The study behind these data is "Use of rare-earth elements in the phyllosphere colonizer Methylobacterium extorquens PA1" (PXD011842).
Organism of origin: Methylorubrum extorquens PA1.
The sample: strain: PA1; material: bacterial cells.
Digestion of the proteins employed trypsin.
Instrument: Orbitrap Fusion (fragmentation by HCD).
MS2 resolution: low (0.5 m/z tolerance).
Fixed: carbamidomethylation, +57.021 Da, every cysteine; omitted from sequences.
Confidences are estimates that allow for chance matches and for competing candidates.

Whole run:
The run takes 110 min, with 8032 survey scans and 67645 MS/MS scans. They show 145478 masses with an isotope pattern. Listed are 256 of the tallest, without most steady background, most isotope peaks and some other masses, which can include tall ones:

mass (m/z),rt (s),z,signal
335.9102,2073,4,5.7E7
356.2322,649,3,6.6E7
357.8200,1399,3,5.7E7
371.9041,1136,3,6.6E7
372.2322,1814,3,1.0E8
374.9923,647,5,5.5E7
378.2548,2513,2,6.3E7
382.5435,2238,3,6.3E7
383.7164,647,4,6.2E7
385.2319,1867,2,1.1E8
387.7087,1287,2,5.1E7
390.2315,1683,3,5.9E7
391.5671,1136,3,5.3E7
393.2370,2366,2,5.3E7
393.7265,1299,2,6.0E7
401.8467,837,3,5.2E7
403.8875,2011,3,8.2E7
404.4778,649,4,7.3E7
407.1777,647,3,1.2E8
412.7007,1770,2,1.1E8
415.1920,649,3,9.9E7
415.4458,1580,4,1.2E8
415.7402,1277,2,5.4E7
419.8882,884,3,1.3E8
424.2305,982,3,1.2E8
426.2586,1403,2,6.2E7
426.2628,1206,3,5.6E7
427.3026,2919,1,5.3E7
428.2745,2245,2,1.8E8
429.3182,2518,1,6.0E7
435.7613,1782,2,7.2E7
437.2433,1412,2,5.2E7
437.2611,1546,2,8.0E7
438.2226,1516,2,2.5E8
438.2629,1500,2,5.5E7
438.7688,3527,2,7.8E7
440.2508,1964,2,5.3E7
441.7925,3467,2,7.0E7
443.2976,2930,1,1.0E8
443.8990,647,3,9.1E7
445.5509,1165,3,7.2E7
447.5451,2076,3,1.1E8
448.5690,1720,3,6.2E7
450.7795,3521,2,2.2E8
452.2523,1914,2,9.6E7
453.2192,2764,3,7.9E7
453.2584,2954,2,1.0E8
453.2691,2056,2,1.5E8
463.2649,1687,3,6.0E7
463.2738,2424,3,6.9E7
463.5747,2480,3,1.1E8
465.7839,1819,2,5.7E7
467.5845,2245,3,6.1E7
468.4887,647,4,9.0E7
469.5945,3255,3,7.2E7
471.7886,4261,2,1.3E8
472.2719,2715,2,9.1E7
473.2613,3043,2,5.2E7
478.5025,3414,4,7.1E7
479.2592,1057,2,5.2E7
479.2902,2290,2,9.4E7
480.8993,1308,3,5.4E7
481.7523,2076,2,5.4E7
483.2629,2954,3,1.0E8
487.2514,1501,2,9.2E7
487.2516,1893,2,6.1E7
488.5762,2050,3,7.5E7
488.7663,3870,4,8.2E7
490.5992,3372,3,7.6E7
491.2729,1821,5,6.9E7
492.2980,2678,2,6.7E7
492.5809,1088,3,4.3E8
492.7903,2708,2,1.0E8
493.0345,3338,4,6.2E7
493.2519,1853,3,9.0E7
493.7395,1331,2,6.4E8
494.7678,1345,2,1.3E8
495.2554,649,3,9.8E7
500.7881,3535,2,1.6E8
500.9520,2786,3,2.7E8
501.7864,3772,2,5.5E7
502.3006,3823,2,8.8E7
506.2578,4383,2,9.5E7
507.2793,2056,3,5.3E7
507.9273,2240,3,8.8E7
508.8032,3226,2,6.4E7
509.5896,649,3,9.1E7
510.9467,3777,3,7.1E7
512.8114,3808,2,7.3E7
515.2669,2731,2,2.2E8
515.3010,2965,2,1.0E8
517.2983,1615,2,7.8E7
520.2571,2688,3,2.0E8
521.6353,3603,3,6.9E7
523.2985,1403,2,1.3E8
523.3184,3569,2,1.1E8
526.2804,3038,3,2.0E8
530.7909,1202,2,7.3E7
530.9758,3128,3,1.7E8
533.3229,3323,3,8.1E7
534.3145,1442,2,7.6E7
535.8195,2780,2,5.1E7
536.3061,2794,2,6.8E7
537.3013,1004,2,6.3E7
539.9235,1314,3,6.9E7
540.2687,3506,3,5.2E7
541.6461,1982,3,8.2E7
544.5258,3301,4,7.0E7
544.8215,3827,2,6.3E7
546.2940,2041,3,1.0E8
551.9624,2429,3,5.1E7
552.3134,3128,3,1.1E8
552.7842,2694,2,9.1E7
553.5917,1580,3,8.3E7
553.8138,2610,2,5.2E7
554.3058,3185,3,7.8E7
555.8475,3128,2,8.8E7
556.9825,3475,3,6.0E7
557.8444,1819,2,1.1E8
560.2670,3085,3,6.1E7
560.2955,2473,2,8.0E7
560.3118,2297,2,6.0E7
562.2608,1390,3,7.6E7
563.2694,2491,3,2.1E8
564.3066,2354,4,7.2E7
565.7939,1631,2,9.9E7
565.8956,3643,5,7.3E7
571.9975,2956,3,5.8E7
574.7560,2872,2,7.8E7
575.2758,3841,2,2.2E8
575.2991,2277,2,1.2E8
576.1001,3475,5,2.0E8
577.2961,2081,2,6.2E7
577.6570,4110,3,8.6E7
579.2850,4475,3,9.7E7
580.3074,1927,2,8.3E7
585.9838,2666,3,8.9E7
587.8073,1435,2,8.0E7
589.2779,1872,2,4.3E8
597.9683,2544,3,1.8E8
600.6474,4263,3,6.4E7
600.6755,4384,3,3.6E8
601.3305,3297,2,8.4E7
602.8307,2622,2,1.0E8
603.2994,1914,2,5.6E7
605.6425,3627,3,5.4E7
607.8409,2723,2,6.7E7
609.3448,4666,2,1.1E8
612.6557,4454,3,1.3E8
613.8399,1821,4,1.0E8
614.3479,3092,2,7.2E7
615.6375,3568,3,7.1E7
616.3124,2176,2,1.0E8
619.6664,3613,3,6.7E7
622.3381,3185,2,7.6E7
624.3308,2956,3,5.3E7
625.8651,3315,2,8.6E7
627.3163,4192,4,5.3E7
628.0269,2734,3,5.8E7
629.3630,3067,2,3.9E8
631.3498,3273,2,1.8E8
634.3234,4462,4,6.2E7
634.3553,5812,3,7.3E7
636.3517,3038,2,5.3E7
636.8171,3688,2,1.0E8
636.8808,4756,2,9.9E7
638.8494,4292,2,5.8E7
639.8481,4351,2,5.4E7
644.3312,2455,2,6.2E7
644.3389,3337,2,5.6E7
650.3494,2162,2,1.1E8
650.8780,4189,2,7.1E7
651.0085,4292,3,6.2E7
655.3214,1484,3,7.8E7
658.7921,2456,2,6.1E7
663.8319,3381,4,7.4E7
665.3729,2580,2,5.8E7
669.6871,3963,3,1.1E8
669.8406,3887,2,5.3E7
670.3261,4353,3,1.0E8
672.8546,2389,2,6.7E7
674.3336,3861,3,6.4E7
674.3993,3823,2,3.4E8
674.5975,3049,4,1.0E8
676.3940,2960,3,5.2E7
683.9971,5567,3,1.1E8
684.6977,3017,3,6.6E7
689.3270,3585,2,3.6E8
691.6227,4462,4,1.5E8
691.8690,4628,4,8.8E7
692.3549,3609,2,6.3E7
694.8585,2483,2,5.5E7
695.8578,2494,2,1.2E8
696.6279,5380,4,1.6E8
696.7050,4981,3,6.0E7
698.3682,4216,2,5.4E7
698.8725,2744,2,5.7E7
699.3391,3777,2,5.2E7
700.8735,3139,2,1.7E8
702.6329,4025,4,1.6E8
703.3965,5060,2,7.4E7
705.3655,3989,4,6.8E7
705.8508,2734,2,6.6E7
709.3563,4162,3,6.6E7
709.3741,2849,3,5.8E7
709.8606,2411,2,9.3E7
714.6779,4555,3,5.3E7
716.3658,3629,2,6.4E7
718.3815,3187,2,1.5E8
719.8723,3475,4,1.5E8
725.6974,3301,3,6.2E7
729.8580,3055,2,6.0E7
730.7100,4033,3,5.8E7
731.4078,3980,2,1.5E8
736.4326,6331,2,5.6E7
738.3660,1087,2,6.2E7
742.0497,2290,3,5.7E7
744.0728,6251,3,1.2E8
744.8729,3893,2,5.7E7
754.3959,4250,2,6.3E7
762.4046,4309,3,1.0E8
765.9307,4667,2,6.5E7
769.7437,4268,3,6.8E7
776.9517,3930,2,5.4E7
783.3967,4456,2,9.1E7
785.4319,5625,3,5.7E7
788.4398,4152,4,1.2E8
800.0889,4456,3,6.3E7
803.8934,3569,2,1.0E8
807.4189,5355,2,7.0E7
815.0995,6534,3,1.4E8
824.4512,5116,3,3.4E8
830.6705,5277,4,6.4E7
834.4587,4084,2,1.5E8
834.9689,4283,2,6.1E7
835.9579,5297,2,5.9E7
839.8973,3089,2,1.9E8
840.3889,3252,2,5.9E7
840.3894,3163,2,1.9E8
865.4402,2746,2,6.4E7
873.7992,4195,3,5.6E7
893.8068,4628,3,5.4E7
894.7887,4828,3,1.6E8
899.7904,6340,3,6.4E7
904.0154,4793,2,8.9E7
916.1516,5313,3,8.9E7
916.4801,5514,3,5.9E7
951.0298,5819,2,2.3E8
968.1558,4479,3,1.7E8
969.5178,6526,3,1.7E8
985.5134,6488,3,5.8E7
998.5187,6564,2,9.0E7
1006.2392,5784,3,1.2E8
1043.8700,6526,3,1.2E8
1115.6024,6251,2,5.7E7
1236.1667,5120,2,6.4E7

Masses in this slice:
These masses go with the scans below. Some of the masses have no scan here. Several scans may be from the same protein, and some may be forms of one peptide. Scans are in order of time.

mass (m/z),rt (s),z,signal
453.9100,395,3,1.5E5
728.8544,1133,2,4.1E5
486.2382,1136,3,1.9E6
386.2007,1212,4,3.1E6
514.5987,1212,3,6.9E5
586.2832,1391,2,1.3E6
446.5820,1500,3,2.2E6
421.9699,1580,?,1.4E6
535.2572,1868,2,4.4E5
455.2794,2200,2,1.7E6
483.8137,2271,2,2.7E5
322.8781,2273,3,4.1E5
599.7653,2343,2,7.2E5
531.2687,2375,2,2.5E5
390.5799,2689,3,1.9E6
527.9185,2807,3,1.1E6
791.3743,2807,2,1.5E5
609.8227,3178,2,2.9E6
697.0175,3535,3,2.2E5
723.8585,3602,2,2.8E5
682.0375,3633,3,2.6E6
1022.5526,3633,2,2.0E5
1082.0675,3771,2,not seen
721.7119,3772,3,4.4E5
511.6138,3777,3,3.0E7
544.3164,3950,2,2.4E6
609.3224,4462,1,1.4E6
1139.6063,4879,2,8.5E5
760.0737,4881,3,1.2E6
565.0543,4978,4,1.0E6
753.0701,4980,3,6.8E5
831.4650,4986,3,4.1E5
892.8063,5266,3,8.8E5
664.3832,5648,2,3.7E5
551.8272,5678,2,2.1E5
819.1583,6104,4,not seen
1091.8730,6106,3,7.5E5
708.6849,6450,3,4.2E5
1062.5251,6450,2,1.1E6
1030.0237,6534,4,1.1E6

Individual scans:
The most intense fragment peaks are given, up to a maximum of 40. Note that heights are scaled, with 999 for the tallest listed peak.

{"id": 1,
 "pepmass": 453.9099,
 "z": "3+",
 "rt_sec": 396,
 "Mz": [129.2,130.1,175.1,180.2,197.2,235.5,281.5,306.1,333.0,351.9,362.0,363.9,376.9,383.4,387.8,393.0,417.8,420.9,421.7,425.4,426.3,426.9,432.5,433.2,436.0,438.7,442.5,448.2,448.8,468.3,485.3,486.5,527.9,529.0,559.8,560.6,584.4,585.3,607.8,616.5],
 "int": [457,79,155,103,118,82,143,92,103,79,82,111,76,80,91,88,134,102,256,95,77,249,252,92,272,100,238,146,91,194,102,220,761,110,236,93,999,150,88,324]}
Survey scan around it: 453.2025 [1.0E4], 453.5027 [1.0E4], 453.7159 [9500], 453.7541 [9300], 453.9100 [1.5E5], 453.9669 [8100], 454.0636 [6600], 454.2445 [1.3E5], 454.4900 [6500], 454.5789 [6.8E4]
Possible identities: {"KLM(ox)ETQQPGRR": 0.85}
Protein: Valine--tRNA ligase (valS, A0AAX3WGP4, Methylorubrum extorquens)
Ions assigned:
- y1, 175.1
- y4, 485.3
- y7²⁺, 421.7
- y8²⁺, 486.5
- y9²⁺, 559.8
- y10²⁺, 616.5
- y4-NH3, 468.3
- b10-H2O²⁺, 584.4
- precursor-H2O³⁺, 448.2

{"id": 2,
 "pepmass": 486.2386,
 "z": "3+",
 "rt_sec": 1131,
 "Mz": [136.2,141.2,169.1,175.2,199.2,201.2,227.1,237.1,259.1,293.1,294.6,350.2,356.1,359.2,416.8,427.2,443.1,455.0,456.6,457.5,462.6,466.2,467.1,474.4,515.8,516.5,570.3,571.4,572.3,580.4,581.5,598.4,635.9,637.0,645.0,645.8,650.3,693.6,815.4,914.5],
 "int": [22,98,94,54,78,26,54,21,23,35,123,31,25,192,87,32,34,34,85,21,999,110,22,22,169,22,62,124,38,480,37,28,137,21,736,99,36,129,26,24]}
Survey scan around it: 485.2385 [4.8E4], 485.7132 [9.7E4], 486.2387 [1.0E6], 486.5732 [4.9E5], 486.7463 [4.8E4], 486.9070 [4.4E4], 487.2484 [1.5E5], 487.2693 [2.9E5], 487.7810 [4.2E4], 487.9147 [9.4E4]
Possible identities: {"APEEVVDEQRER": 0.99}
Protein: Valine--tRNA ligase (valS, A0AAX3WGP4, Methylorubrum extorquens)
Ions assigned:
- y1, 175.2
- y4²⁺, 294.6
- y5²⁺, 359.2
- y6²⁺, 416.8
- y7²⁺, 466.2
- y8²⁺, 515.8
- y9²⁺, 580.4
- y10²⁺, 645.0
- y11²⁺, 693.6
- y11³⁺, 462.6
- b2, 169.1
- b4, 427.2
- y4-H2O, 570.3
- y6-NH3, 815.4
- y10-H2O²⁺, 635.9
- a2, 141.2
- y4-NH3 or y9-H2O²⁺, 571.4

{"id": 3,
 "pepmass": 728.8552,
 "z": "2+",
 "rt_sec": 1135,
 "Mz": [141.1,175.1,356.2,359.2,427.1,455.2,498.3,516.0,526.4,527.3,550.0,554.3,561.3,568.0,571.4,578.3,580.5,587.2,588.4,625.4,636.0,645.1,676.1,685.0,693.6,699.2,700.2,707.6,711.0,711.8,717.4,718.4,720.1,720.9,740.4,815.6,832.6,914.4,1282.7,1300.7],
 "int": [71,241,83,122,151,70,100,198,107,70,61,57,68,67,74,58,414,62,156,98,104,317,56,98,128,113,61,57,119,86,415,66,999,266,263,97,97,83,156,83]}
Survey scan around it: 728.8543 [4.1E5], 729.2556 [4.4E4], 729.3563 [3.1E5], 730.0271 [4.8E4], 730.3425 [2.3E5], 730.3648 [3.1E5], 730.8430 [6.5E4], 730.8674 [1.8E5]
Same neutral mass as scan 2, at another charge and at about the same time. Recurring here: that scan's b4, y1, y8²⁺, y9²⁺, y10²⁺ and y11²⁺.
Possible identities: {"APEEVVDEQRER": 0.99}
Protein: Valine--tRNA ligase (valS, A0AAX3WGP4, Methylorubrum extorquens)
Ions assigned:
- y1, 175.1
- y4, 588.4
- y5, 717.4
- y6, 832.6
- y8²⁺, 516.0
- y9²⁺, 580.5
- y10²⁺, 645.1
- y11²⁺, 693.6
- b4, 427.1
- b5, 526.4
- b6, 625.4
- b7, 740.4
- b11, 1282.7
- y10-H2O²⁺, 636.0
- a2, 141.1
- a5, 498.3
- precursor-H2O²⁺, 720.1
- y5 M+1, 718.4

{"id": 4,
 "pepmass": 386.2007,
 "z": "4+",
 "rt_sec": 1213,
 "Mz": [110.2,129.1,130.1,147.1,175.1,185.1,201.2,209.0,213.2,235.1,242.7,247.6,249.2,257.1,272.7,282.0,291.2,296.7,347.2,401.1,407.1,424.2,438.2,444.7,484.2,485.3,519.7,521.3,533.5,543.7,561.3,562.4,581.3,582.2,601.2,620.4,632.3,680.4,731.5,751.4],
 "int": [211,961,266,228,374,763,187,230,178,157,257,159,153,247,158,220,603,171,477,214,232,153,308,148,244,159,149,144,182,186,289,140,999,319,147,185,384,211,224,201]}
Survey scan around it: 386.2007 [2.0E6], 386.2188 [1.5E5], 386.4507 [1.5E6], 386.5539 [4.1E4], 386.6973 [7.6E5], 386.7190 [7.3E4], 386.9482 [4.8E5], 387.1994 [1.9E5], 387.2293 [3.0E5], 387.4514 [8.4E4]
Possible identities: {"LVEPNTHAVPHGDR": 0.99}
Protein: Valine--tRNA ligase (valS, A0AAX3WGP4, Methylorubrum extorquens)
Ions assigned:
- y1, 175.1
- y3, 347.2
- y4, 484.2
- y4²⁺, 242.7
- y5, 581.3
- y5²⁺, 291.2
- y6, 680.4
- y7, 751.4
- y8²⁺, 444.7
- y11³⁺, 401.1
- b2, 213.2
- a2, 185.1
- imm(H), 110.2
- y5 M+1, 582.2

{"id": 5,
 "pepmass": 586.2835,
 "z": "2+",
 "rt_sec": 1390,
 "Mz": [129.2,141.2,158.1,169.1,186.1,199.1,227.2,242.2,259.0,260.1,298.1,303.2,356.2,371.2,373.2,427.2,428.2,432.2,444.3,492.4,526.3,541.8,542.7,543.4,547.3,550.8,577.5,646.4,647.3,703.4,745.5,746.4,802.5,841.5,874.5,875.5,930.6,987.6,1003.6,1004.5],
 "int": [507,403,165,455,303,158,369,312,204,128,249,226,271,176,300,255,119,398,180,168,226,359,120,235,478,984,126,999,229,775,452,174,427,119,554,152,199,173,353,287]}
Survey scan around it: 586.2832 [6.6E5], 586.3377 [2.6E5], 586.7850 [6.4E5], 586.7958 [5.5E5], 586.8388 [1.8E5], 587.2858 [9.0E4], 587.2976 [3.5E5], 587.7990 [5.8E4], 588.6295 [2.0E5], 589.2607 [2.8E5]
Against scan 2, this peptide measures about 285.14 Da lighter. Recurring here: scan 2's b2 and b4. Moved by the same mass, divided by the ion's charge: that scan's y8²⁺ to 373.2 (y6²⁺ here), y11²⁺ to 550.8 (y9²⁺ here).
Possible identities: {"APEEVVDEQR": 0.99}
Protein: Valine--tRNA ligase (valS, A0AAX3WGP4, Methylorubrum extorquens)
Ions assigned:
- y2, 303.2
- y3, 432.2
- y4, 547.3
- y5, 646.4
- y6, 745.5
- y6²⁺, 373.2
- y7, 874.5
- y8, 1003.6
- y9²⁺, 550.8
- b2, 169.1
- b3, 298.1
- b4, 427.2
- b5, 526.3
- y1-NH3, 158.1
- a2, 141.2
- a8, 841.5
- precursor-H2O²⁺, 577.5
- y5 M+1, 647.3
- y6 M+1, 746.4
- y7 M+1, 875.5
- y8 M+1, 1004.5

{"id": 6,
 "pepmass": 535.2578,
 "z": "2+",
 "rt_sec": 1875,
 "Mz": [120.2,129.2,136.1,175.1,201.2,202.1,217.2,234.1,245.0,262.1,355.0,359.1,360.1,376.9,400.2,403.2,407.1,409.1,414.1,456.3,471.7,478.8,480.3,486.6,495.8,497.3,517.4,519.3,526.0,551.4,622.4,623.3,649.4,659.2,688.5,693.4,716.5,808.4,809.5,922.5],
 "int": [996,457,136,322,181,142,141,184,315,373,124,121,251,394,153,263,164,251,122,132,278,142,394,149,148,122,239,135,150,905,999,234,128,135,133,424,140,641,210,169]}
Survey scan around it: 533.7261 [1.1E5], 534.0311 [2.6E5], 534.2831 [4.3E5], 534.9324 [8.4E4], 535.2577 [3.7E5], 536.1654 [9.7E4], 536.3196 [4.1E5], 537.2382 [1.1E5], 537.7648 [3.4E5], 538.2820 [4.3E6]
Possible identities: {"FNDAAAAAYR": 0.99}
Protein: Valine--tRNA ligase (valS, A0AAX3WGP4, Methylorubrum extorquens)
Ions assigned:
- y1, 175.1
- y3, 409.1
- y4, 480.3
- y5, 551.4
- y6, 622.4
- y7, 693.4
- y8, 808.4
- y9, 922.5
- b2, 262.1
- b3, 376.9
- b5, 519.3
- b2-NH3, 245.0
- b3-H2O, 359.1
- b3-NH3, 360.1
- a2, 234.1
- imm(Y), 136.1
- y6 M+1, 623.3
- y8 M+1, 809.5

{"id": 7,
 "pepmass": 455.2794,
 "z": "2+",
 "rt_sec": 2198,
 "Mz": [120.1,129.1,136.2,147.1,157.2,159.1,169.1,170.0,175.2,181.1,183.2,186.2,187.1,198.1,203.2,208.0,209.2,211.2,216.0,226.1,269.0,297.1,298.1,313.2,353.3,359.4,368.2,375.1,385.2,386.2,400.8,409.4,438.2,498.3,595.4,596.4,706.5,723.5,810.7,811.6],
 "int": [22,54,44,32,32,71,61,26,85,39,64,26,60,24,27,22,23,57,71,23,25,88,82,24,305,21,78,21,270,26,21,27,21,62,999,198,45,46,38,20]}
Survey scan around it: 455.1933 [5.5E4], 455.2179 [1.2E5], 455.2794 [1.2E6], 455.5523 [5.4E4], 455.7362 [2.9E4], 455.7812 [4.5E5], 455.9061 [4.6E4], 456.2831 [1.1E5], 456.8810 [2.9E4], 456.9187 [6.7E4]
Possible identities: {"VSQPLPIR": 0.99}
Protein: Uncharacterized protein (KEC54_15225, A0A1P8QTL5, Methylorubrum extorquens)
Ions assigned:
- y1, 175.2
- y3, 385.2
- y4, 498.3
- y5, 595.4
- y6, 723.5
- y7, 810.7
- b2, 187.1
- y1-H2O, 157.2
- y3-NH3, 368.2
- y6-NH3, 706.5
- b2-H2O, 169.1
- b3-H2O, 297.1
- a2, 159.1
- y3 M+1, 386.2
- y5 M+1, 596.4
- y7 M+1, 811.6

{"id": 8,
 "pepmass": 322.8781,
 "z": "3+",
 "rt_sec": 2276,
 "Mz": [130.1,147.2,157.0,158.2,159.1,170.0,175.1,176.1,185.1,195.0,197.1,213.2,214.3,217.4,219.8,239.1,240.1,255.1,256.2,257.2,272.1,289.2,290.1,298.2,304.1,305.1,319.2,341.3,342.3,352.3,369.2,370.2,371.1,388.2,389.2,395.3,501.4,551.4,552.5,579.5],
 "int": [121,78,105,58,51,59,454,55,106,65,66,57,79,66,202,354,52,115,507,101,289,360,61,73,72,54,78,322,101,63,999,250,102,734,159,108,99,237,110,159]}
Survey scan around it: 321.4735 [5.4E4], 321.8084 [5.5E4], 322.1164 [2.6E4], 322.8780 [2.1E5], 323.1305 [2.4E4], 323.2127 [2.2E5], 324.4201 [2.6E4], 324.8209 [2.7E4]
Possible identities: {"VRLPLVNR": 0.99}
Protein: Valine--tRNA ligase (valS, A0AAX3WGP4, Methylorubrum extorquens)
Ions assigned:
- y1, 175.1
- y2, 289.2
- y3, 388.2
- y4, 501.4
- b2, 256.2
- b3, 369.2
- b3²⁺, 185.1
- b5, 579.5
- y1-H2O, 157.0
- y2-NH3, 272.1
- b3-NH3, 352.3
- a3, 341.3
- y3 M+1, 389.2

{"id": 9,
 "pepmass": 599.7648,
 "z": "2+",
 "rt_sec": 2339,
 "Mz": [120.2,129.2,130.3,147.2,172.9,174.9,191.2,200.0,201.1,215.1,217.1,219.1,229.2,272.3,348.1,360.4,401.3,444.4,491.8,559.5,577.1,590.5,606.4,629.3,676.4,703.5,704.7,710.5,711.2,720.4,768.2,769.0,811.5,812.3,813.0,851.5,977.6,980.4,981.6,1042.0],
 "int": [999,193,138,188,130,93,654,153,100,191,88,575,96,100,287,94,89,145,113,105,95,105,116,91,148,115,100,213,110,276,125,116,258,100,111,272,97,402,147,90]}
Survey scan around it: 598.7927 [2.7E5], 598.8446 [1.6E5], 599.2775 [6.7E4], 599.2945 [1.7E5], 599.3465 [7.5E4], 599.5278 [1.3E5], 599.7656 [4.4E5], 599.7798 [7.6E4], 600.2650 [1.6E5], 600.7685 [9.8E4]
Possible identities: {"FAEMNGCELK": 0.99}
Protein: Valine--tRNA ligase (valS, A0AAX3WGP4, Methylorubrum extorquens)
Ions assigned:
- y1, 147.2
- y5, 606.4
- y6, 720.4
- y7, 851.5
- y8, 980.4
- b2, 219.1
- b3, 348.1
- y1-H2O, 129.2
- a2, 191.2
- y8 M+1, 981.6

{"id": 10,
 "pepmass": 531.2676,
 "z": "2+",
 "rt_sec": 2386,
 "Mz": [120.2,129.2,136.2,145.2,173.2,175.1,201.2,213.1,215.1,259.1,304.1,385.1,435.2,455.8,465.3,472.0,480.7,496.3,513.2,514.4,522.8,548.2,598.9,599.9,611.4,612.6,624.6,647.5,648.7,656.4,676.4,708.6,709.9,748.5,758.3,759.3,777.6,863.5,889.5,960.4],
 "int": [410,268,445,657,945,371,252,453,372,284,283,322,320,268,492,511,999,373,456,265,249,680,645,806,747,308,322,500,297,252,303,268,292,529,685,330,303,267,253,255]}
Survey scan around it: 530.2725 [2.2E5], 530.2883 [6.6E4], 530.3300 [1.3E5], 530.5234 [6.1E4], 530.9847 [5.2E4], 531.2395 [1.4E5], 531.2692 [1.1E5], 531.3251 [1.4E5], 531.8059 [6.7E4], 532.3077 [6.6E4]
Possible identities: {"TPDTVLMER": 0.99}
Protein: Cell divisionFtsK/SpoIIIE (Mchl_4404, B7KN63, Methylorubrum extorquens)
Ions assigned:
- y1, 175.1
- y2, 304.1
- y3, 435.2
- y4, 548.2
- y5, 647.5
- y6, 748.5
- y7, 863.5
- y8, 960.4
- y8²⁺, 480.7
- b7, 758.3
- b5-H2O, 496.3
- b7 M+1, 759.3

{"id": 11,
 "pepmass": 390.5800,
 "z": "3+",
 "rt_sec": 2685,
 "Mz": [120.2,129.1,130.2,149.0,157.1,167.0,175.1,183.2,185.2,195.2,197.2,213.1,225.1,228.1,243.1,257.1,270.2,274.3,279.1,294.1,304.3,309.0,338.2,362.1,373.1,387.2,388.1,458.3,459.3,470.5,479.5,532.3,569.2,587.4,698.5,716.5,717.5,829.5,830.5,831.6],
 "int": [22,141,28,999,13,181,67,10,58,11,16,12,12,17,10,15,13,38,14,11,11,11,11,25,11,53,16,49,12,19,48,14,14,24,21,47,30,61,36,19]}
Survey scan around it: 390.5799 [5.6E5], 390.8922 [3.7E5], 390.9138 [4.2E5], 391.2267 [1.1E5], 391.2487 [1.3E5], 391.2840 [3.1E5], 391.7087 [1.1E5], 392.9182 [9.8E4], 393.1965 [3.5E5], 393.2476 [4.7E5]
Possible identities: {"LVKIEEALVR": 0.99}
Protein: Valine--tRNA ligase (valS, A0AAX3WGP4, Methylorubrum extorquens)
Ions assigned:
- y1, 175.1
- y2, 274.3
- y3, 387.2
- y4, 458.3
- y5, 587.4
- y6, 716.5
- y7, 829.5
- y8²⁺, 479.5
- y6-H2O, 698.5
- a2, 185.2
- y3 M+1, 388.1
- y4 M+1, 459.3
- y7 M+1, 830.5

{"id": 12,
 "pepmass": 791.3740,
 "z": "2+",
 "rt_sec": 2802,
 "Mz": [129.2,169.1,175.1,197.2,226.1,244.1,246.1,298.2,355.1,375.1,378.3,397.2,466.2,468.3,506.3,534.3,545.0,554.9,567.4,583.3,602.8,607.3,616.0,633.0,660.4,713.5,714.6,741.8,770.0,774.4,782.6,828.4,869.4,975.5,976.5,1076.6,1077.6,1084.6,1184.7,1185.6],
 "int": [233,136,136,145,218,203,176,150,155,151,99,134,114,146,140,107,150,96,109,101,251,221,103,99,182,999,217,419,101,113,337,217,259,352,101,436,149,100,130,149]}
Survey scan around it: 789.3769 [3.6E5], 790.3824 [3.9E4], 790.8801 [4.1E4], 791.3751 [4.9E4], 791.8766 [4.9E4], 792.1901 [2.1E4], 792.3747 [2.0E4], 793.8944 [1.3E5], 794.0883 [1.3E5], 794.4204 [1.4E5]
Possible identities: {"MMDKTFDPAAVEAR": 0.99}
Protein: Valine--tRNA ligase (valS, A0AAX3WGP4, Methylorubrum extorquens)
Ions assigned:
- y1, 175.1
- y2, 246.1
- y3, 375.1
- y7, 713.5
- y8, 828.4
- y9, 975.5
- y10, 1076.6
- y11²⁺, 602.8
- b3, 378.3
- b4, 506.3
- b5, 607.3
- b7, 869.4
- b10²⁺, 554.9
- precursor-H2O²⁺, 782.6
- y7 M+1, 714.6
- y9 M+1, 976.5
- y10 M+1, 1077.6

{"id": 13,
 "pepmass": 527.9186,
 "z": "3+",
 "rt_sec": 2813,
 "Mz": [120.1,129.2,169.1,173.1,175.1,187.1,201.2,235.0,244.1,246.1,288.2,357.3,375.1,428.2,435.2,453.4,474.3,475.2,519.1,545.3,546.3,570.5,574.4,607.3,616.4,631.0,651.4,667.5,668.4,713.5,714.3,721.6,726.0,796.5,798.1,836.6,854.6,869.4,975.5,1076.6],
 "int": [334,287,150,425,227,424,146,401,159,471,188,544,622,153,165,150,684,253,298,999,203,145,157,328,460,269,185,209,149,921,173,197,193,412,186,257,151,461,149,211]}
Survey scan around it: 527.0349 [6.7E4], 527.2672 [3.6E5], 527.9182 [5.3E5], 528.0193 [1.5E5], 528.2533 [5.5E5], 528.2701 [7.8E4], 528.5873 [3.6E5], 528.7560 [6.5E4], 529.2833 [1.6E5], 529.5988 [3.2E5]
The same neutral mass as scan 12, in a different charge state and at about the same time. The peaks in common include that scan's b5, b7, y1, y2, y3, y7, y9 and y10.
Possible identities: {"MMDKTFDPAAVEAR": 0.99}
Protein: Valine--tRNA ligase (valS, A0AAX3WGP4, Methylorubrum extorquens)
Ions assigned:
- y1, 175.1
- y2, 246.1
- y3, 375.1
- y4, 474.3
- y5, 545.3
- y6, 616.4
- y7, 713.5
- y7²⁺, 357.3
- y9, 975.5
- y10, 1076.6
- y13²⁺, 726.0
- b5, 607.3
- b7, 869.4
- b7²⁺, 435.2
- b9²⁺, 519.1
- y12-H2O²⁺, 651.4
- a2, 235.0
- imm(F), 120.1
- y4 M+1, 475.2
- y5 M+1, 546.3
- y7 M+1, 714.3

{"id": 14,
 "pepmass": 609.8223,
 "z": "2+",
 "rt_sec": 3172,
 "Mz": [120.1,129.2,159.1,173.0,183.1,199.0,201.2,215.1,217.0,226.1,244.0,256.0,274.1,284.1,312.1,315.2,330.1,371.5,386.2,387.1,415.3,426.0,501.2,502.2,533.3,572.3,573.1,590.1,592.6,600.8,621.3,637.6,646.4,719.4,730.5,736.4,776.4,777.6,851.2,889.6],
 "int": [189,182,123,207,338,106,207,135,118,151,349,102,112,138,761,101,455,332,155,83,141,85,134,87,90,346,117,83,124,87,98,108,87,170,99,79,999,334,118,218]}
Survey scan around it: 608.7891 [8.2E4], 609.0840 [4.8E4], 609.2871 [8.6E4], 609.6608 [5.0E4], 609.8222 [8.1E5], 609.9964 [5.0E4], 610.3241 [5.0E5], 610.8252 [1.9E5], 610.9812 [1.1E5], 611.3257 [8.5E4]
Possible identities: {"LSEIGFADAAPK": 0.99}
Protein: Valine--tRNA ligase (valS, A0AAX3WGP4, Methylorubrum extorquens)
Ions assigned:
- y2, 244.0
- y3, 315.2
- y4, 386.2
- y5, 501.2
- y6, 572.3
- y7, 719.4
- y8, 776.4
- y9, 889.6
- b2, 201.2
- b3, 330.1
- y2-H2O, 226.1
- b2-H2O, 183.1
- b3-H2O, 312.1
- a2, 173.0
- a4, 415.3
- precursor-H2O²⁺, 600.8
- imm(F), 120.1
- y6 M+1, 573.1
- y8 M+1, 777.6

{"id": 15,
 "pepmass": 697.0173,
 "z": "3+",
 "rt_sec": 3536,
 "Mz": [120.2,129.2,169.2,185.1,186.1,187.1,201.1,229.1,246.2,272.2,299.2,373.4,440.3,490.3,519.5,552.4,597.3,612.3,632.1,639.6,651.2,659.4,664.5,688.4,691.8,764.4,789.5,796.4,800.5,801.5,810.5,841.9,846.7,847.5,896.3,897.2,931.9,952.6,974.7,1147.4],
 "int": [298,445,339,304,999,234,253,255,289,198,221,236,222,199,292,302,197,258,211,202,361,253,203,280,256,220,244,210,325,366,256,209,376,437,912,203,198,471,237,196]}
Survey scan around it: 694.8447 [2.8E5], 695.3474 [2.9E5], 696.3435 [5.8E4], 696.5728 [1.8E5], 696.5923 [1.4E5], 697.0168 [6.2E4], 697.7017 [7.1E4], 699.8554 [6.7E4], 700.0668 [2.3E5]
Possible identities: unidentified

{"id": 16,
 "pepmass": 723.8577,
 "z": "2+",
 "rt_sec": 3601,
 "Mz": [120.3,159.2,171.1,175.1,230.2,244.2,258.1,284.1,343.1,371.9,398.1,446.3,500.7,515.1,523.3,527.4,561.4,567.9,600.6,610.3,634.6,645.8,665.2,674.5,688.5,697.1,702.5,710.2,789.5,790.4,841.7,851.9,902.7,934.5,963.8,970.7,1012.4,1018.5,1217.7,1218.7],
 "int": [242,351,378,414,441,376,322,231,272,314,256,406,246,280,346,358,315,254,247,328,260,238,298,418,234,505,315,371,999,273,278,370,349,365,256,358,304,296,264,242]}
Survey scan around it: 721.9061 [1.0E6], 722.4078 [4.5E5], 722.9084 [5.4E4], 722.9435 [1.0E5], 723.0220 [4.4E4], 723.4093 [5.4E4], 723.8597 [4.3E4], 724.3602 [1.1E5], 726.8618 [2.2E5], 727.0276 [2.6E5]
Possible identities: {"TGAADELDLDGTIR": 0.99}
Protein: VWA domain-containing protein (KEC54_25665, A0AAX3WGE4, Methylorubrum extorquens)
Ions assigned:
- y1, 175.1
- y4, 446.3
- y5, 561.4
- y6, 674.5
- y7, 789.5
- y8, 902.7
- y11, 1217.7
- b2, 159.2
- b3, 230.2
- y11-H2O²⁺, 600.6
- b5-H2O, 398.1
- y7 M+1, 790.4
- y11 M+1, 1218.7

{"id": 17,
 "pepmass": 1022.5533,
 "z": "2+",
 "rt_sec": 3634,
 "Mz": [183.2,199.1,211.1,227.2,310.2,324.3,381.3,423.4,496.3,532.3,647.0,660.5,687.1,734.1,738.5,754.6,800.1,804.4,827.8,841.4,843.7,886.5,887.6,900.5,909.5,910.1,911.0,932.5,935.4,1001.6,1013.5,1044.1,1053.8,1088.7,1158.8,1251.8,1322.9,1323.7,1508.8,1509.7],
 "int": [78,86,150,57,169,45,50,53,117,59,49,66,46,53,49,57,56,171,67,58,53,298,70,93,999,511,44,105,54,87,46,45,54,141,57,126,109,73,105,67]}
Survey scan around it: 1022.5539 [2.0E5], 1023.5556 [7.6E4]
Possible identities: {"LIPIVADAYSDPEKGTGAVK": 0.99}
Protein: Valine--tRNA ligase (valS, A0AAX3WGP4, Methylorubrum extorquens)
Ions assigned:
- y6, 532.3
- y7, 660.5
- y9, 886.5
- y10, 1001.6
- y11, 1088.7
- y12, 1251.8
- y13, 1322.9
- y15, 1508.8
- y16²⁺, 804.4
- y18²⁺, 909.5
- b2, 227.2
- b3, 324.3
- b11, 1158.8
- a2, 199.1
- y9 M+1, 887.6
- y13 M+1, 1323.7
- y15 M+1, 1509.7

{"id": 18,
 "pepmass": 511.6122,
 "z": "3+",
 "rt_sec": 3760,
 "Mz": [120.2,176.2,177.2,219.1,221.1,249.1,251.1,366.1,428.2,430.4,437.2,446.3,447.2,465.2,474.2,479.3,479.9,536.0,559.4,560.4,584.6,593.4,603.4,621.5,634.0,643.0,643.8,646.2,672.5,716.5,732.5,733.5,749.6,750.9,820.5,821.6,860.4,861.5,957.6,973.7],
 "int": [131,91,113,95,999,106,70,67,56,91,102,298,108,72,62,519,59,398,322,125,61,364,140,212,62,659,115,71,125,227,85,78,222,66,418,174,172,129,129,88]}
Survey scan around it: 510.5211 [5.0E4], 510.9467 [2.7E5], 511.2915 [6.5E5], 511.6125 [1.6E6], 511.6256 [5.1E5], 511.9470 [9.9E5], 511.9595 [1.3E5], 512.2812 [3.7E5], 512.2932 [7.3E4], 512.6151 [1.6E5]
Possible identities: {"TFVDLHAQGLIYR": 0.99}
Protein: Valine--tRNA ligase (valS, A0AAX3WGP4, Methylorubrum extorquens)
Ions assigned:
- y5, 621.5
- y6, 749.6
- y7, 820.5
- y8, 957.6
- y8²⁺, 479.3
- y9²⁺, 536.0
- y10²⁺, 593.4
- y11²⁺, 643.0
- y12²⁺, 716.5
- b2, 249.1
- y5-H2O, 603.4
- y6-NH3, 732.5
- y10-H2O²⁺, 584.6
- y11-H2O²⁺, 634.0
- b4-NH3, 446.3
- a2, 221.1
- imm(F), 120.2
- b4-NH3 M+1, 447.2
- y7 M+1, 821.6

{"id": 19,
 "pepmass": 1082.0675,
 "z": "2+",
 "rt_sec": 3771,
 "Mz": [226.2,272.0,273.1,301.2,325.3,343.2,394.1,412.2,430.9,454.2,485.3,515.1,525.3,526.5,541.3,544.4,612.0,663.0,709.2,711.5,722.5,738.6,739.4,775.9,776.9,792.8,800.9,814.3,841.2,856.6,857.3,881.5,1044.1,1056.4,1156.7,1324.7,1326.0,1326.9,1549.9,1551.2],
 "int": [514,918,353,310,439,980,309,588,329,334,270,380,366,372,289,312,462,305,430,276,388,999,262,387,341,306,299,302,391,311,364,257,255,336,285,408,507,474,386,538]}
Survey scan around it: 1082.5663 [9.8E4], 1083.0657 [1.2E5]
Possible identities: {"SAIAEAAPQPAFEAAPQAVAPR": 0.90}
Protein: Cell divisionFtsK/SpoIIIE (Mchl_4404, B7KN63, Methylorubrum extorquens)
Ions assigned:
- y7, 738.6
- y11, 1156.7
- y13, 1324.7
- y13²⁺, 663.0
- y15, 1549.9
- y15²⁺, 775.9
- b8, 711.5
- b5-H2O, 454.2
- b6-H2O, 525.3
- y2 or b3, 272.0
- b4-H2O or y3-H2O, 325.3
- y3 or b4, 343.2

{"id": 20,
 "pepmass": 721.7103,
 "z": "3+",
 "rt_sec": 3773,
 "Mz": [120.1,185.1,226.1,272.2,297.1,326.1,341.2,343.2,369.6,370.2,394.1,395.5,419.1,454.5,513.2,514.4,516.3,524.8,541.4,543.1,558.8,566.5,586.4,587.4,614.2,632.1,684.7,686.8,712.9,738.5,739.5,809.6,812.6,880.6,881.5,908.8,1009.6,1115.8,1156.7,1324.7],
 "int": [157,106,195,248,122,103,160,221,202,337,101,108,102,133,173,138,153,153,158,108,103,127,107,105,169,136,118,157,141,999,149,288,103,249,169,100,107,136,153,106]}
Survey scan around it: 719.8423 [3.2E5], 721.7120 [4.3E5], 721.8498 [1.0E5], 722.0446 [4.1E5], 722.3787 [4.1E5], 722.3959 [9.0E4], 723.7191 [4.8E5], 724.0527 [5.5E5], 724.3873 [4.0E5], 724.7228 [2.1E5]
Same neutral mass as scan 19, in a different charge state and at about the same time. Shared peaks include that scan's y7, y11 and y13.
Possible identities: {"SAIAEAAPQPAFEAAPQAVAPR": 0.99}
Protein: Cell divisionFtsK/SpoIIIE (Mchl_4404, B7KN63, Methylorubrum extorquens)
Ions assigned:
- y5, 513.2
- y7, 738.5
- y8, 809.6
- y9, 880.6
- y10, 1009.6
- y11, 1156.7
- y13, 1324.7
- b6, 543.1
- a7, 586.4
- y2 or b3, 272.2
- y3 or b4, 343.2
- b7 or y12²⁺, 614.2
- imm(F), 120.1
- y7 M+1, 739.5
- y9 M+1, 881.5

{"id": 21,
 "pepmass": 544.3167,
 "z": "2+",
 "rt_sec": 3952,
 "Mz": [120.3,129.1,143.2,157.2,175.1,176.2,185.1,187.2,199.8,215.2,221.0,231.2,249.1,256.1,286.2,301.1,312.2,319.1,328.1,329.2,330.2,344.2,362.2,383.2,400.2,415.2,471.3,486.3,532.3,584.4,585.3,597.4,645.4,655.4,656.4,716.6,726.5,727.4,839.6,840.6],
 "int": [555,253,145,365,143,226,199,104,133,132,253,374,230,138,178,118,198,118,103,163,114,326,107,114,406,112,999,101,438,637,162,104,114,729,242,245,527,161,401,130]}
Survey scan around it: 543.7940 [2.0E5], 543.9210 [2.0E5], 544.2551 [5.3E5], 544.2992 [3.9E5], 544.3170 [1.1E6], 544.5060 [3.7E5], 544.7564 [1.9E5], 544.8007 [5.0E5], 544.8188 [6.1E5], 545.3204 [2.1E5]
Possible identities: {"FTLAALAAPGR": 0.99}
Protein: Valine--tRNA ligase (valS, A0AAX3WGP4, Methylorubrum extorquens)
Ions assigned:
- y1, 175.1
- y3, 329.2
- y4, 400.2
- y5, 471.3
- y6, 584.4
- y7, 655.4
- y8, 726.5
- y9, 839.6
- b2, 249.1
- b3, 362.2
- y1-H2O, 157.2
- y3-NH3, 312.2
- y4-NH3, 383.2
- b2-H2O, 231.2
- b3-H2O, 344.2
- b4-H2O, 415.2
- b5-H2O, 486.3
- y6 M+1, 585.3
- y7 M+1, 656.4
- y8 M+1, 727.4
- y9 M+1, 840.6

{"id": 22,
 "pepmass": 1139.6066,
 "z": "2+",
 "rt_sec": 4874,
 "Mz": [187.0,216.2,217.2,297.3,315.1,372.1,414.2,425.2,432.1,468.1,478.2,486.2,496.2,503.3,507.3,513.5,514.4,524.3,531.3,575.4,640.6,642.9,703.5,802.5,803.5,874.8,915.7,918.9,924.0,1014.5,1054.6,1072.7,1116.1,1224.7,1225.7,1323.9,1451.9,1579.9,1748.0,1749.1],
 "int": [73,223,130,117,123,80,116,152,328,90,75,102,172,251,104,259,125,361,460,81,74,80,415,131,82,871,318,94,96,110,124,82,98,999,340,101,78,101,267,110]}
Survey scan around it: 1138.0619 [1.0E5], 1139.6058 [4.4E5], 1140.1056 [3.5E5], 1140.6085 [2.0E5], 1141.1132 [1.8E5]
Possible identities: {"SETNVPAGAQVPLVLVGADEGVR": 0.99}
Protein: Valine--tRNA ligase (valS, A0AAX3WGP4, Methylorubrum extorquens)
Ions assigned:
- y5, 575.4
- y7, 703.5
- y8, 802.5
- y9, 915.7
- y10, 1014.5
- y12, 1224.7
- y13, 1323.9
- y14, 1451.9
- y16, 1579.9
- y18, 1748.0
- y18²⁺, 874.8
- y19²⁺, 924.0
- b2, 217.2
- b4, 432.1
- b5, 531.3
- b11, 1054.6
- b4-H2O, 414.2
- a5, 503.3
- y8 M+1, 803.5
- y12 M+1, 1225.7
- y18 M+1, 1749.1

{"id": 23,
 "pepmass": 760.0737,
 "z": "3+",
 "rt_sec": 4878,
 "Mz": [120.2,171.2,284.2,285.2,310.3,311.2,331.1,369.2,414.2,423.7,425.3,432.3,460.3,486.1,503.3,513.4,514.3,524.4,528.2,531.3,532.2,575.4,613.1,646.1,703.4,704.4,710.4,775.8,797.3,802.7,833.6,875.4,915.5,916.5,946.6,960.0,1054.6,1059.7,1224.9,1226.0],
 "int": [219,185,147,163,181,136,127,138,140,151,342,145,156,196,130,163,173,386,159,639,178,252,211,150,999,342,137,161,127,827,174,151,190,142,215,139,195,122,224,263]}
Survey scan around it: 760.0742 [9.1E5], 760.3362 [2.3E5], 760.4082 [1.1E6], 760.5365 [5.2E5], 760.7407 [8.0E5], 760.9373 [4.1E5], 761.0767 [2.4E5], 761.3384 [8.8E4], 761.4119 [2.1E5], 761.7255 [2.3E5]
Same neutral mass as scan 22, in a different charge state and at about the same time. Shared peaks include that scan's b4, b5, b11, y5, y7, y8, y9 and y12.
Possible identities: {"SETNVPAGAQVPLVLVGADEGVR": 0.90}
Protein: Valine--tRNA ligase (valS, A0AAX3WGP4, Methylorubrum extorquens)
Ions assigned:
- y4, 460.3
- y5, 575.4
- y7, 703.4
- y8, 802.7
- y9, 915.5
- y12, 1224.9
- y12²⁺, 613.1
- b4, 432.3
- b5, 531.3
- b11, 1054.6
- b11²⁺, 528.2
- b5-H2O, 513.4
- b5-NH3, 514.3
- a5, 503.3
- b4-H2O or b9²⁺, 414.2
- b5 M+1, 532.2
- y7 M+1, 704.4
- y9 M+1, 916.5

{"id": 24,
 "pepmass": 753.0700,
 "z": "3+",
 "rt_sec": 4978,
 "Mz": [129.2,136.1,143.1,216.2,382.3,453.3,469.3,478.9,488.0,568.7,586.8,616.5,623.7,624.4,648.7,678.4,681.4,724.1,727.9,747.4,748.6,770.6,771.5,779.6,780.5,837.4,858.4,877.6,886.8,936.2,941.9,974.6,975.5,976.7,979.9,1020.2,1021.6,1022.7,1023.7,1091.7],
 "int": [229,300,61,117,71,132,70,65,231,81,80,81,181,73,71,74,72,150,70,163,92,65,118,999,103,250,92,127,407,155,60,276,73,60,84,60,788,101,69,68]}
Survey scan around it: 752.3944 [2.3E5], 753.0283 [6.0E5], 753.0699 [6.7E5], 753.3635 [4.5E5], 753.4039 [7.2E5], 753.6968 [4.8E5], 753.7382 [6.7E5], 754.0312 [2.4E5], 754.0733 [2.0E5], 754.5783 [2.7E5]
Possible identities: {"SKGNVVDPVDLIDRFGADALR": 0.90}
Protein: Valine--tRNA ligase (valS, A0AAX3WGP4, Methylorubrum extorquens)
Ions assigned:
- y8²⁺, 453.3
- y11²⁺, 623.7
- y13³⁺, 488.0
- y14²⁺, 779.6
- y15²⁺, 837.4
- y16²⁺, 886.8
- y17²⁺, 936.2
- y19²⁺, 1021.6
- y20³⁺, 724.1
- b2, 216.2
- y14-H2O²⁺, 770.6
- y16-H2O²⁺, 877.6
- b5-NH3, 469.3
- precursor-H2O³⁺, 747.4

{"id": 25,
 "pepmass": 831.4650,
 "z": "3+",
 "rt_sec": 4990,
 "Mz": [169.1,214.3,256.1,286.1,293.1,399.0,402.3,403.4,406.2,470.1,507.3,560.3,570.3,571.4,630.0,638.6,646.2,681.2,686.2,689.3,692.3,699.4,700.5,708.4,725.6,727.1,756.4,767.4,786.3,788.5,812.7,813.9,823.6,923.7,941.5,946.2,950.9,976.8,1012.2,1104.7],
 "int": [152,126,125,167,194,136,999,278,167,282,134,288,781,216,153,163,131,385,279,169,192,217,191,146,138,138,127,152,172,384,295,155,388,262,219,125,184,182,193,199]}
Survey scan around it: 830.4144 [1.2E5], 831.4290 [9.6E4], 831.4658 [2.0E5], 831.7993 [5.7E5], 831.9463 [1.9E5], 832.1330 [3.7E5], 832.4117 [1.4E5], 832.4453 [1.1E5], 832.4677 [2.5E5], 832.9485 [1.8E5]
Possible identities: {"GDILAVRPGPVVTLYELEPAPGTK": 0.99}
Protein: Cell divisionFtsK/SpoIIIE (Mchl_4404, B7KN63, Methylorubrum extorquens)
Ions assigned:
- y4, 402.3
- y6, 570.3
- y7, 699.4
- y9, 941.5
- y10, 1104.7
- y19²⁺, 1012.2
- b3, 286.1
- b5, 470.1
- b7, 725.6
- b13²⁺, 638.6
- b7-NH3, 708.4
- y8 or y23³⁺, 812.7
- y4 M+1, 403.4
- y6 M+1, 571.4

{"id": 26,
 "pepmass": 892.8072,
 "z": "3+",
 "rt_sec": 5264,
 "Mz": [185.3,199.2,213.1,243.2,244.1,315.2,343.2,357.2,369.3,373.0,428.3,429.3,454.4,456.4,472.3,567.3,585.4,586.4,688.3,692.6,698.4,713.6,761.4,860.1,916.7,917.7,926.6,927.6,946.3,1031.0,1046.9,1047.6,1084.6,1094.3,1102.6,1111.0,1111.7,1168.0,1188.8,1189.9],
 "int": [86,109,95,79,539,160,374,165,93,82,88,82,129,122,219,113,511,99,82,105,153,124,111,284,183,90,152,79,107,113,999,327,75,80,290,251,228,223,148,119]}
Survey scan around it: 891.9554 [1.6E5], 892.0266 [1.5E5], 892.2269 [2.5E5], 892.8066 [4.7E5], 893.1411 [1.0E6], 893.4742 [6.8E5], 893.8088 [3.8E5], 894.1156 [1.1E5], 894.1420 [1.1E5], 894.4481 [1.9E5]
Possible identities: {"SGVVIEPYLTDQWYVNVKPLAER": 0.99}
Protein: Valine--tRNA ligase (valS, A0AAX3WGP4, Methylorubrum extorquens)
Ions assigned:
- y6, 713.6
- y8, 926.6
- y10, 1188.8
- y11²⁺, 688.3
- y14²⁺, 860.1
- y15²⁺, 916.7
- y17³⁺, 698.4
- y18²⁺, 1111.0
- y19²⁺, 1168.0
- b3, 244.1
- b4, 343.2
- b5, 456.4
- a5, 428.3
- y3-H2O or y6²⁺, 357.2
- b6-H2O or y5-H2O, 567.3
- y5 or b6, 585.4
- y17²⁺ or b18²⁺, 1046.9
- y8 M+1, 927.6
- y10 M+1, 1189.9

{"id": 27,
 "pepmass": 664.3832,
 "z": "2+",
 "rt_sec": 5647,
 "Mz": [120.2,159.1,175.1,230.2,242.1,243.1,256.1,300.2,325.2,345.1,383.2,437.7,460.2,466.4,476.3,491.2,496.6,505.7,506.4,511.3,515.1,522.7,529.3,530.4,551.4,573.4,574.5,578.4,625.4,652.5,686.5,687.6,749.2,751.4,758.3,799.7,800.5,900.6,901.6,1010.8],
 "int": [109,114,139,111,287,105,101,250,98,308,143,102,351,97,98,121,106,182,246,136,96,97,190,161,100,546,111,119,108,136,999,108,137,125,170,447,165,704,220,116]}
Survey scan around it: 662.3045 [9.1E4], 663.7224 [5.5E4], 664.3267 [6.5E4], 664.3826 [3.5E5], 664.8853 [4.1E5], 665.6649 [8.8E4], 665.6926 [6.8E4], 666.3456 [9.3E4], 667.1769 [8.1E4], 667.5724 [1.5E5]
Possible identities: {"ADLQTILLDAVR": 0.99}
Protein: FAD-dependent monooxygenase (KEC54_12480, A0AAX3WLA3, Methylorubrum extorquens)
Ions assigned:
- y1, 175.1
- y3, 345.1
- y4, 460.2
- y5, 573.4
- y6, 686.5
- y7, 799.7
- y8, 900.6
- y9²⁺, 515.1
- b3, 300.2
- b5, 529.3
- b5-H2O, 511.3
- b6-NH3, 625.4
- a2, 159.1
- y5 M+1, 574.5
- y6 M+1, 687.6
- y7 M+1, 800.5
- y8 M+1, 901.6

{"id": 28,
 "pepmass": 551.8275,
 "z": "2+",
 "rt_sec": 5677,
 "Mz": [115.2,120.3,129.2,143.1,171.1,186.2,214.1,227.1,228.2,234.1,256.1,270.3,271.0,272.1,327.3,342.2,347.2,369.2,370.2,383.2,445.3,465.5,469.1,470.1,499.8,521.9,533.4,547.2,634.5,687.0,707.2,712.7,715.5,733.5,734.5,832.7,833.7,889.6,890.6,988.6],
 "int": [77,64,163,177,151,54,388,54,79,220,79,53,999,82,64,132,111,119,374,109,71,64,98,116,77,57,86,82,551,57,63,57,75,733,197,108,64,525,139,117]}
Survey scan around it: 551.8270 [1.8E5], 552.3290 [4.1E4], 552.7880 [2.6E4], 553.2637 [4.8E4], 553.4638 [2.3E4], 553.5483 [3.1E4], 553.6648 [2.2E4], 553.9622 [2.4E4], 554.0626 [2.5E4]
Possible identities: {"RIAGAPPAPPR": 0.45}
Protein: Cell divisionFtsK/SpoIIIE (Mchl_4404, B7KN63, Methylorubrum extorquens), if the peptide is right
Ions assigned:
- y3, 369.2
- y6, 634.5
- b2, 270.3
- b5, 469.1
- a1, 129.2
- a4, 370.2

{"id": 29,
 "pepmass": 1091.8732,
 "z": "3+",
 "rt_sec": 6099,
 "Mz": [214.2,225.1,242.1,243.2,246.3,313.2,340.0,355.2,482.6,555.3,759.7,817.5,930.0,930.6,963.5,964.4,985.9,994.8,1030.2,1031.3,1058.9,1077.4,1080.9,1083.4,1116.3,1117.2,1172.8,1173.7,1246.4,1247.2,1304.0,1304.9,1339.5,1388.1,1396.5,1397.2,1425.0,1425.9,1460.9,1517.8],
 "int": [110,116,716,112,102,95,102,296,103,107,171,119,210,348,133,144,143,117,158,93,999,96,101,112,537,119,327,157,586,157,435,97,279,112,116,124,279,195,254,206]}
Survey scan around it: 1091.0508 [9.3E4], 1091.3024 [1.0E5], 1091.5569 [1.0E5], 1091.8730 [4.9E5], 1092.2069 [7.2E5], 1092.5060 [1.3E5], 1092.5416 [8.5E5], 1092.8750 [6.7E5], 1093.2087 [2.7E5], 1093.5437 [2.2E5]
Possible identities: {"IQIAGNADFLDGAEPEDAALALDGLDRFEAR": 0.99}
Protein: Valine--tRNA ligase (valS, A0AAX3WGP4, Methylorubrum extorquens)
Ions assigned:
- y2, 246.3
- y5²⁺, 340.0
- y8, 963.5
- y14, 1517.8
- y14²⁺, 759.7
- y17²⁺, 930.0
- y18²⁺, 994.8
- y19²⁺, 1030.2
- y20²⁺, 1058.9
- y21²⁺, 1116.3
- y22²⁺, 1172.8
- y23²⁺, 1246.4
- y24²⁺, 1304.0
- y25²⁺, 1339.5
- y26²⁺, 1396.5
- y27²⁺, 1425.0
- b2, 242.1
- b3, 355.2
- b2-NH3, 225.1
- a2, 214.2

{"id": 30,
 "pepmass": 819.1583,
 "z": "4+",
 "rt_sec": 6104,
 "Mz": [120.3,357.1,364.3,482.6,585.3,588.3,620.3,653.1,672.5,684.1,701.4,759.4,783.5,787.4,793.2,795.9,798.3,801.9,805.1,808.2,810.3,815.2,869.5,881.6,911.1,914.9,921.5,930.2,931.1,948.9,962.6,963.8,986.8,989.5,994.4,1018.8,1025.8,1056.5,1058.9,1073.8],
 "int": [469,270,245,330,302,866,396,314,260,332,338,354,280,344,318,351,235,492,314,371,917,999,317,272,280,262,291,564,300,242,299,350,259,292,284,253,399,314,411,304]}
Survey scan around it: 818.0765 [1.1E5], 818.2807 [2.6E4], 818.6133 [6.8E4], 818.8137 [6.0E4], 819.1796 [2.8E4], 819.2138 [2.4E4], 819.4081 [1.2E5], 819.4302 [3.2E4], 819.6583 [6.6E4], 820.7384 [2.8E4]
The same neutral mass as scan 29, at another charge and at about the same time. Recurring here: scan 29's y14²⁺, y18²⁺ and y20²⁺.
Possible identities: {"IQIAGNADFLDGAEPEDAALALDGLDRFEAR": 0.90}
Protein: Valine--tRNA ligase (valS, A0AAX3WGP4, Methylorubrum extorquens)
Ions assigned:
- y6, 793.2
- y14²⁺, 759.4
- y16²⁺, 881.6
- y17³⁺, 620.3
- y18²⁺, 994.4
- y20²⁺, 1058.9
- y24³⁺, 869.5
- b18²⁺, 914.9
- y3-H2O, 357.1
- b9 or y17²⁺, 930.2

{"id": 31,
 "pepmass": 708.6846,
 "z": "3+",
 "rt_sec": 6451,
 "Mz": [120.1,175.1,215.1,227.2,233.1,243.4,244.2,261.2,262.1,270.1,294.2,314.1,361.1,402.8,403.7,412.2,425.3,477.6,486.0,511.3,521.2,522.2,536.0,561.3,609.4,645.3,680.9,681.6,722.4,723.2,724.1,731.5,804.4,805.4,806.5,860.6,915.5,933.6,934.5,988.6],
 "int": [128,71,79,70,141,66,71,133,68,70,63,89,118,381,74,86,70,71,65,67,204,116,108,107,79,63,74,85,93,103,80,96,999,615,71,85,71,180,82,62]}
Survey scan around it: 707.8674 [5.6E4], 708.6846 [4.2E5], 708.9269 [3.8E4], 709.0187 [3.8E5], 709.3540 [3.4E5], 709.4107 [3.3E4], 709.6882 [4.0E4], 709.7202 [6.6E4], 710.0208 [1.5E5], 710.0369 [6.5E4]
Possible identities: {"IFFQWLENIEPWCVSR": 0.99}
Protein: Valine--tRNA ligase (valS, A0AAX3WGP4, Methylorubrum extorquens)
Ions assigned:
- y1, 175.1
- y3, 361.1
- y4, 521.2
- y6, 804.4
- y6²⁺, 402.8
- y7, 933.6
- y10²⁺, 645.3
- b2, 261.2
- b5, 722.4
- y7-H2O, 915.5
- a2, 233.1
- imm(F), 120.1
- y6 M+1, 805.4
- y7 M+1, 934.5

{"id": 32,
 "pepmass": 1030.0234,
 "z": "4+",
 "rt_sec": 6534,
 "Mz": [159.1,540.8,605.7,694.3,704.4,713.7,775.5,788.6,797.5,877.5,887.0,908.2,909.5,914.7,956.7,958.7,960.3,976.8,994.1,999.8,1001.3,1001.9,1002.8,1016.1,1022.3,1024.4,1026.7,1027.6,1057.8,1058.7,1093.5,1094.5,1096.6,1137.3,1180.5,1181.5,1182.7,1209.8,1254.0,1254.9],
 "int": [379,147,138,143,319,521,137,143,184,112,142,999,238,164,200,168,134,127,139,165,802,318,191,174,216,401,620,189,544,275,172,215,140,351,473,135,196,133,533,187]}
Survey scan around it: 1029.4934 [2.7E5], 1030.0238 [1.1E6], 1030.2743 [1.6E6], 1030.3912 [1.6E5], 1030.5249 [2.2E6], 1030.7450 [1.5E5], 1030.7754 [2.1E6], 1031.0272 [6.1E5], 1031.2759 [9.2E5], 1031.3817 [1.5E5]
Possible identities: {"EVALTRDPDVLDTWFSSALWPFSTLGWPDKTPELAR": 0.90}
Protein: Valine--tRNA ligase (valS, A0AAX3WGP4, Methylorubrum extorquens)
Ions assigned:
- y9, 1026.7
- y16²⁺, 908.2
- y17²⁺, 1001.3
- y18²⁺, 1057.8
- y19²⁺, 1093.5
- y21²⁺, 1180.5
- b10, 1096.6
- b11, 1209.8
- b11²⁺, 605.7
- b13²⁺, 713.7
- y7-NH3 or b14-H2O²⁺, 797.5
- y22²⁺ or b33³⁺, 1254.0
- imm(W), 159.1
- y9 M+1, 1027.6

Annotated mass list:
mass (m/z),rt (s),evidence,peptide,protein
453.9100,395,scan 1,KLM(ox)ETQQPGRR,valS
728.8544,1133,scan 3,APEEVVDEQRER,valS
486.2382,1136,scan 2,APEEVVDEQRER,valS
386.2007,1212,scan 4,LVEPNTHAVPHGDR,valS
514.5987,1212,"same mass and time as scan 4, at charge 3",LVEPNTHAVPHGDR,valS
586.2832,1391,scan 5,APEEVVDEQR,valS
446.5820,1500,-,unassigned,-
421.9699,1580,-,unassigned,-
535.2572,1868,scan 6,FNDAAAAAYR,valS
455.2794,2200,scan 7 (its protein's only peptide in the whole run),VSQPLPIR,Uncharacterized protein (A0A1P8QTL5) (rests on one peptide)
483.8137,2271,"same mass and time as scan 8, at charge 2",VRLPLVNR,valS
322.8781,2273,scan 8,VRLPLVNR,valS
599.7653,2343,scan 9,FAEMNGCELK,valS
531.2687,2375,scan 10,TPDTVLMER,Cell divisionFtsK/SpoIIIE (B7KN63)
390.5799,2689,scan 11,LVKIEEALVR,valS
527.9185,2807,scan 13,MMDKTFDPAAVEAR,valS
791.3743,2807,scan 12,MMDKTFDPAAVEAR,valS
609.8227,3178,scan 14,LSEIGFADAAPK,valS
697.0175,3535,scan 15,unassigned,-
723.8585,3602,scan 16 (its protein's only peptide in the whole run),TGAADELDLDGTIR,VWA domain-containing protein (A0AAX3WGE4) (rests on one peptide)
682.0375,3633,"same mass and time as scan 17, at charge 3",LIPIVADAYSDPEKGTGAVK,valS
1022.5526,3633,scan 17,LIPIVADAYSDPEKGTGAVK,valS
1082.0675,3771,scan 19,SAIAEAAPQPAFEAAPQAVAPR,Cell divisionFtsK/SpoIIIE (B7KN63)
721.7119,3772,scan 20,SAIAEAAPQPAFEAAPQAVAPR,Cell divisionFtsK/SpoIIIE (B7KN63)
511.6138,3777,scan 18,TFVDLHAQGLIYR,valS
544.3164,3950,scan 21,FTLAALAAPGR,valS
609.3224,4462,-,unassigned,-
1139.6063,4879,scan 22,SETNVPAGAQVPLVLVGADEGVR,valS
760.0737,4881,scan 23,SETNVPAGAQVPLVLVGADEGVR,valS
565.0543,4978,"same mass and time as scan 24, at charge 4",SKGNVVDPVDLIDRFGADALR,valS
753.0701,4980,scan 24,SKGNVVDPVDLIDRFGADALR,valS
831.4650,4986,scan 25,GDILAVRPGPVVTLYELEPAPGTK,Cell divisionFtsK/SpoIIIE (B7KN63)
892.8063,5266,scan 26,SGVVIEPYLTDQWYVNVKPLAER,valS
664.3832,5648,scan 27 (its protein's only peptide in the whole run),ADLQTILLDAVR,FAD-dependent monooxygenase (A0AAX3WLA3) (rests on one peptide)
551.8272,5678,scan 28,RIAGAPPAPPR (only a guess),"Cell divisionFtsK/SpoIIIE (B7KN63), if the peptide is right"
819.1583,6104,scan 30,IQIAGNADFLDGAEPEDAALALDGLDRFEAR,valS
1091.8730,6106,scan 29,IQIAGNADFLDGAEPEDAALALDGLDRFEAR,valS
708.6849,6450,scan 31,IFFQWLENIEPWCVSR,valS
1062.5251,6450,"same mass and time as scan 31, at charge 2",IFFQWLENIEPWCVSR,valS
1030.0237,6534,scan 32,EVALTRDPDVLDTWFSSALWPFSTLGWPDKTPELAR,valS

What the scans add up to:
- Scans 1, 2, 3, 4, 5, 6, 8, 9, 11, 12, 13, 14, 17, 18, 21, 22, 23, 24, 26, 29, 30, 31 and 32: 19 peptides of Valine--tRNA ligase (valS, A0AAX3WGP4, Methylorubrum extorquens). These scans cover residues 1-14, 96-106, 159-171, 252-279, 309-339, 354-390, 410-425, 463-498, 552-583, 608-617, 653-662, 769-791, 807-818, 874-885 and 893-902 of its 906 residues.
- Scans 10, 19, 20 and 25: 3 peptides of Cell divisionFtsK/SpoIIIE (Mchl_4404, B7KN63, Methylorubrum extorquens). These scans cover residues 157-165, 390-411 and 595-618 of its 1091 residues. Scan 28 may belong here too.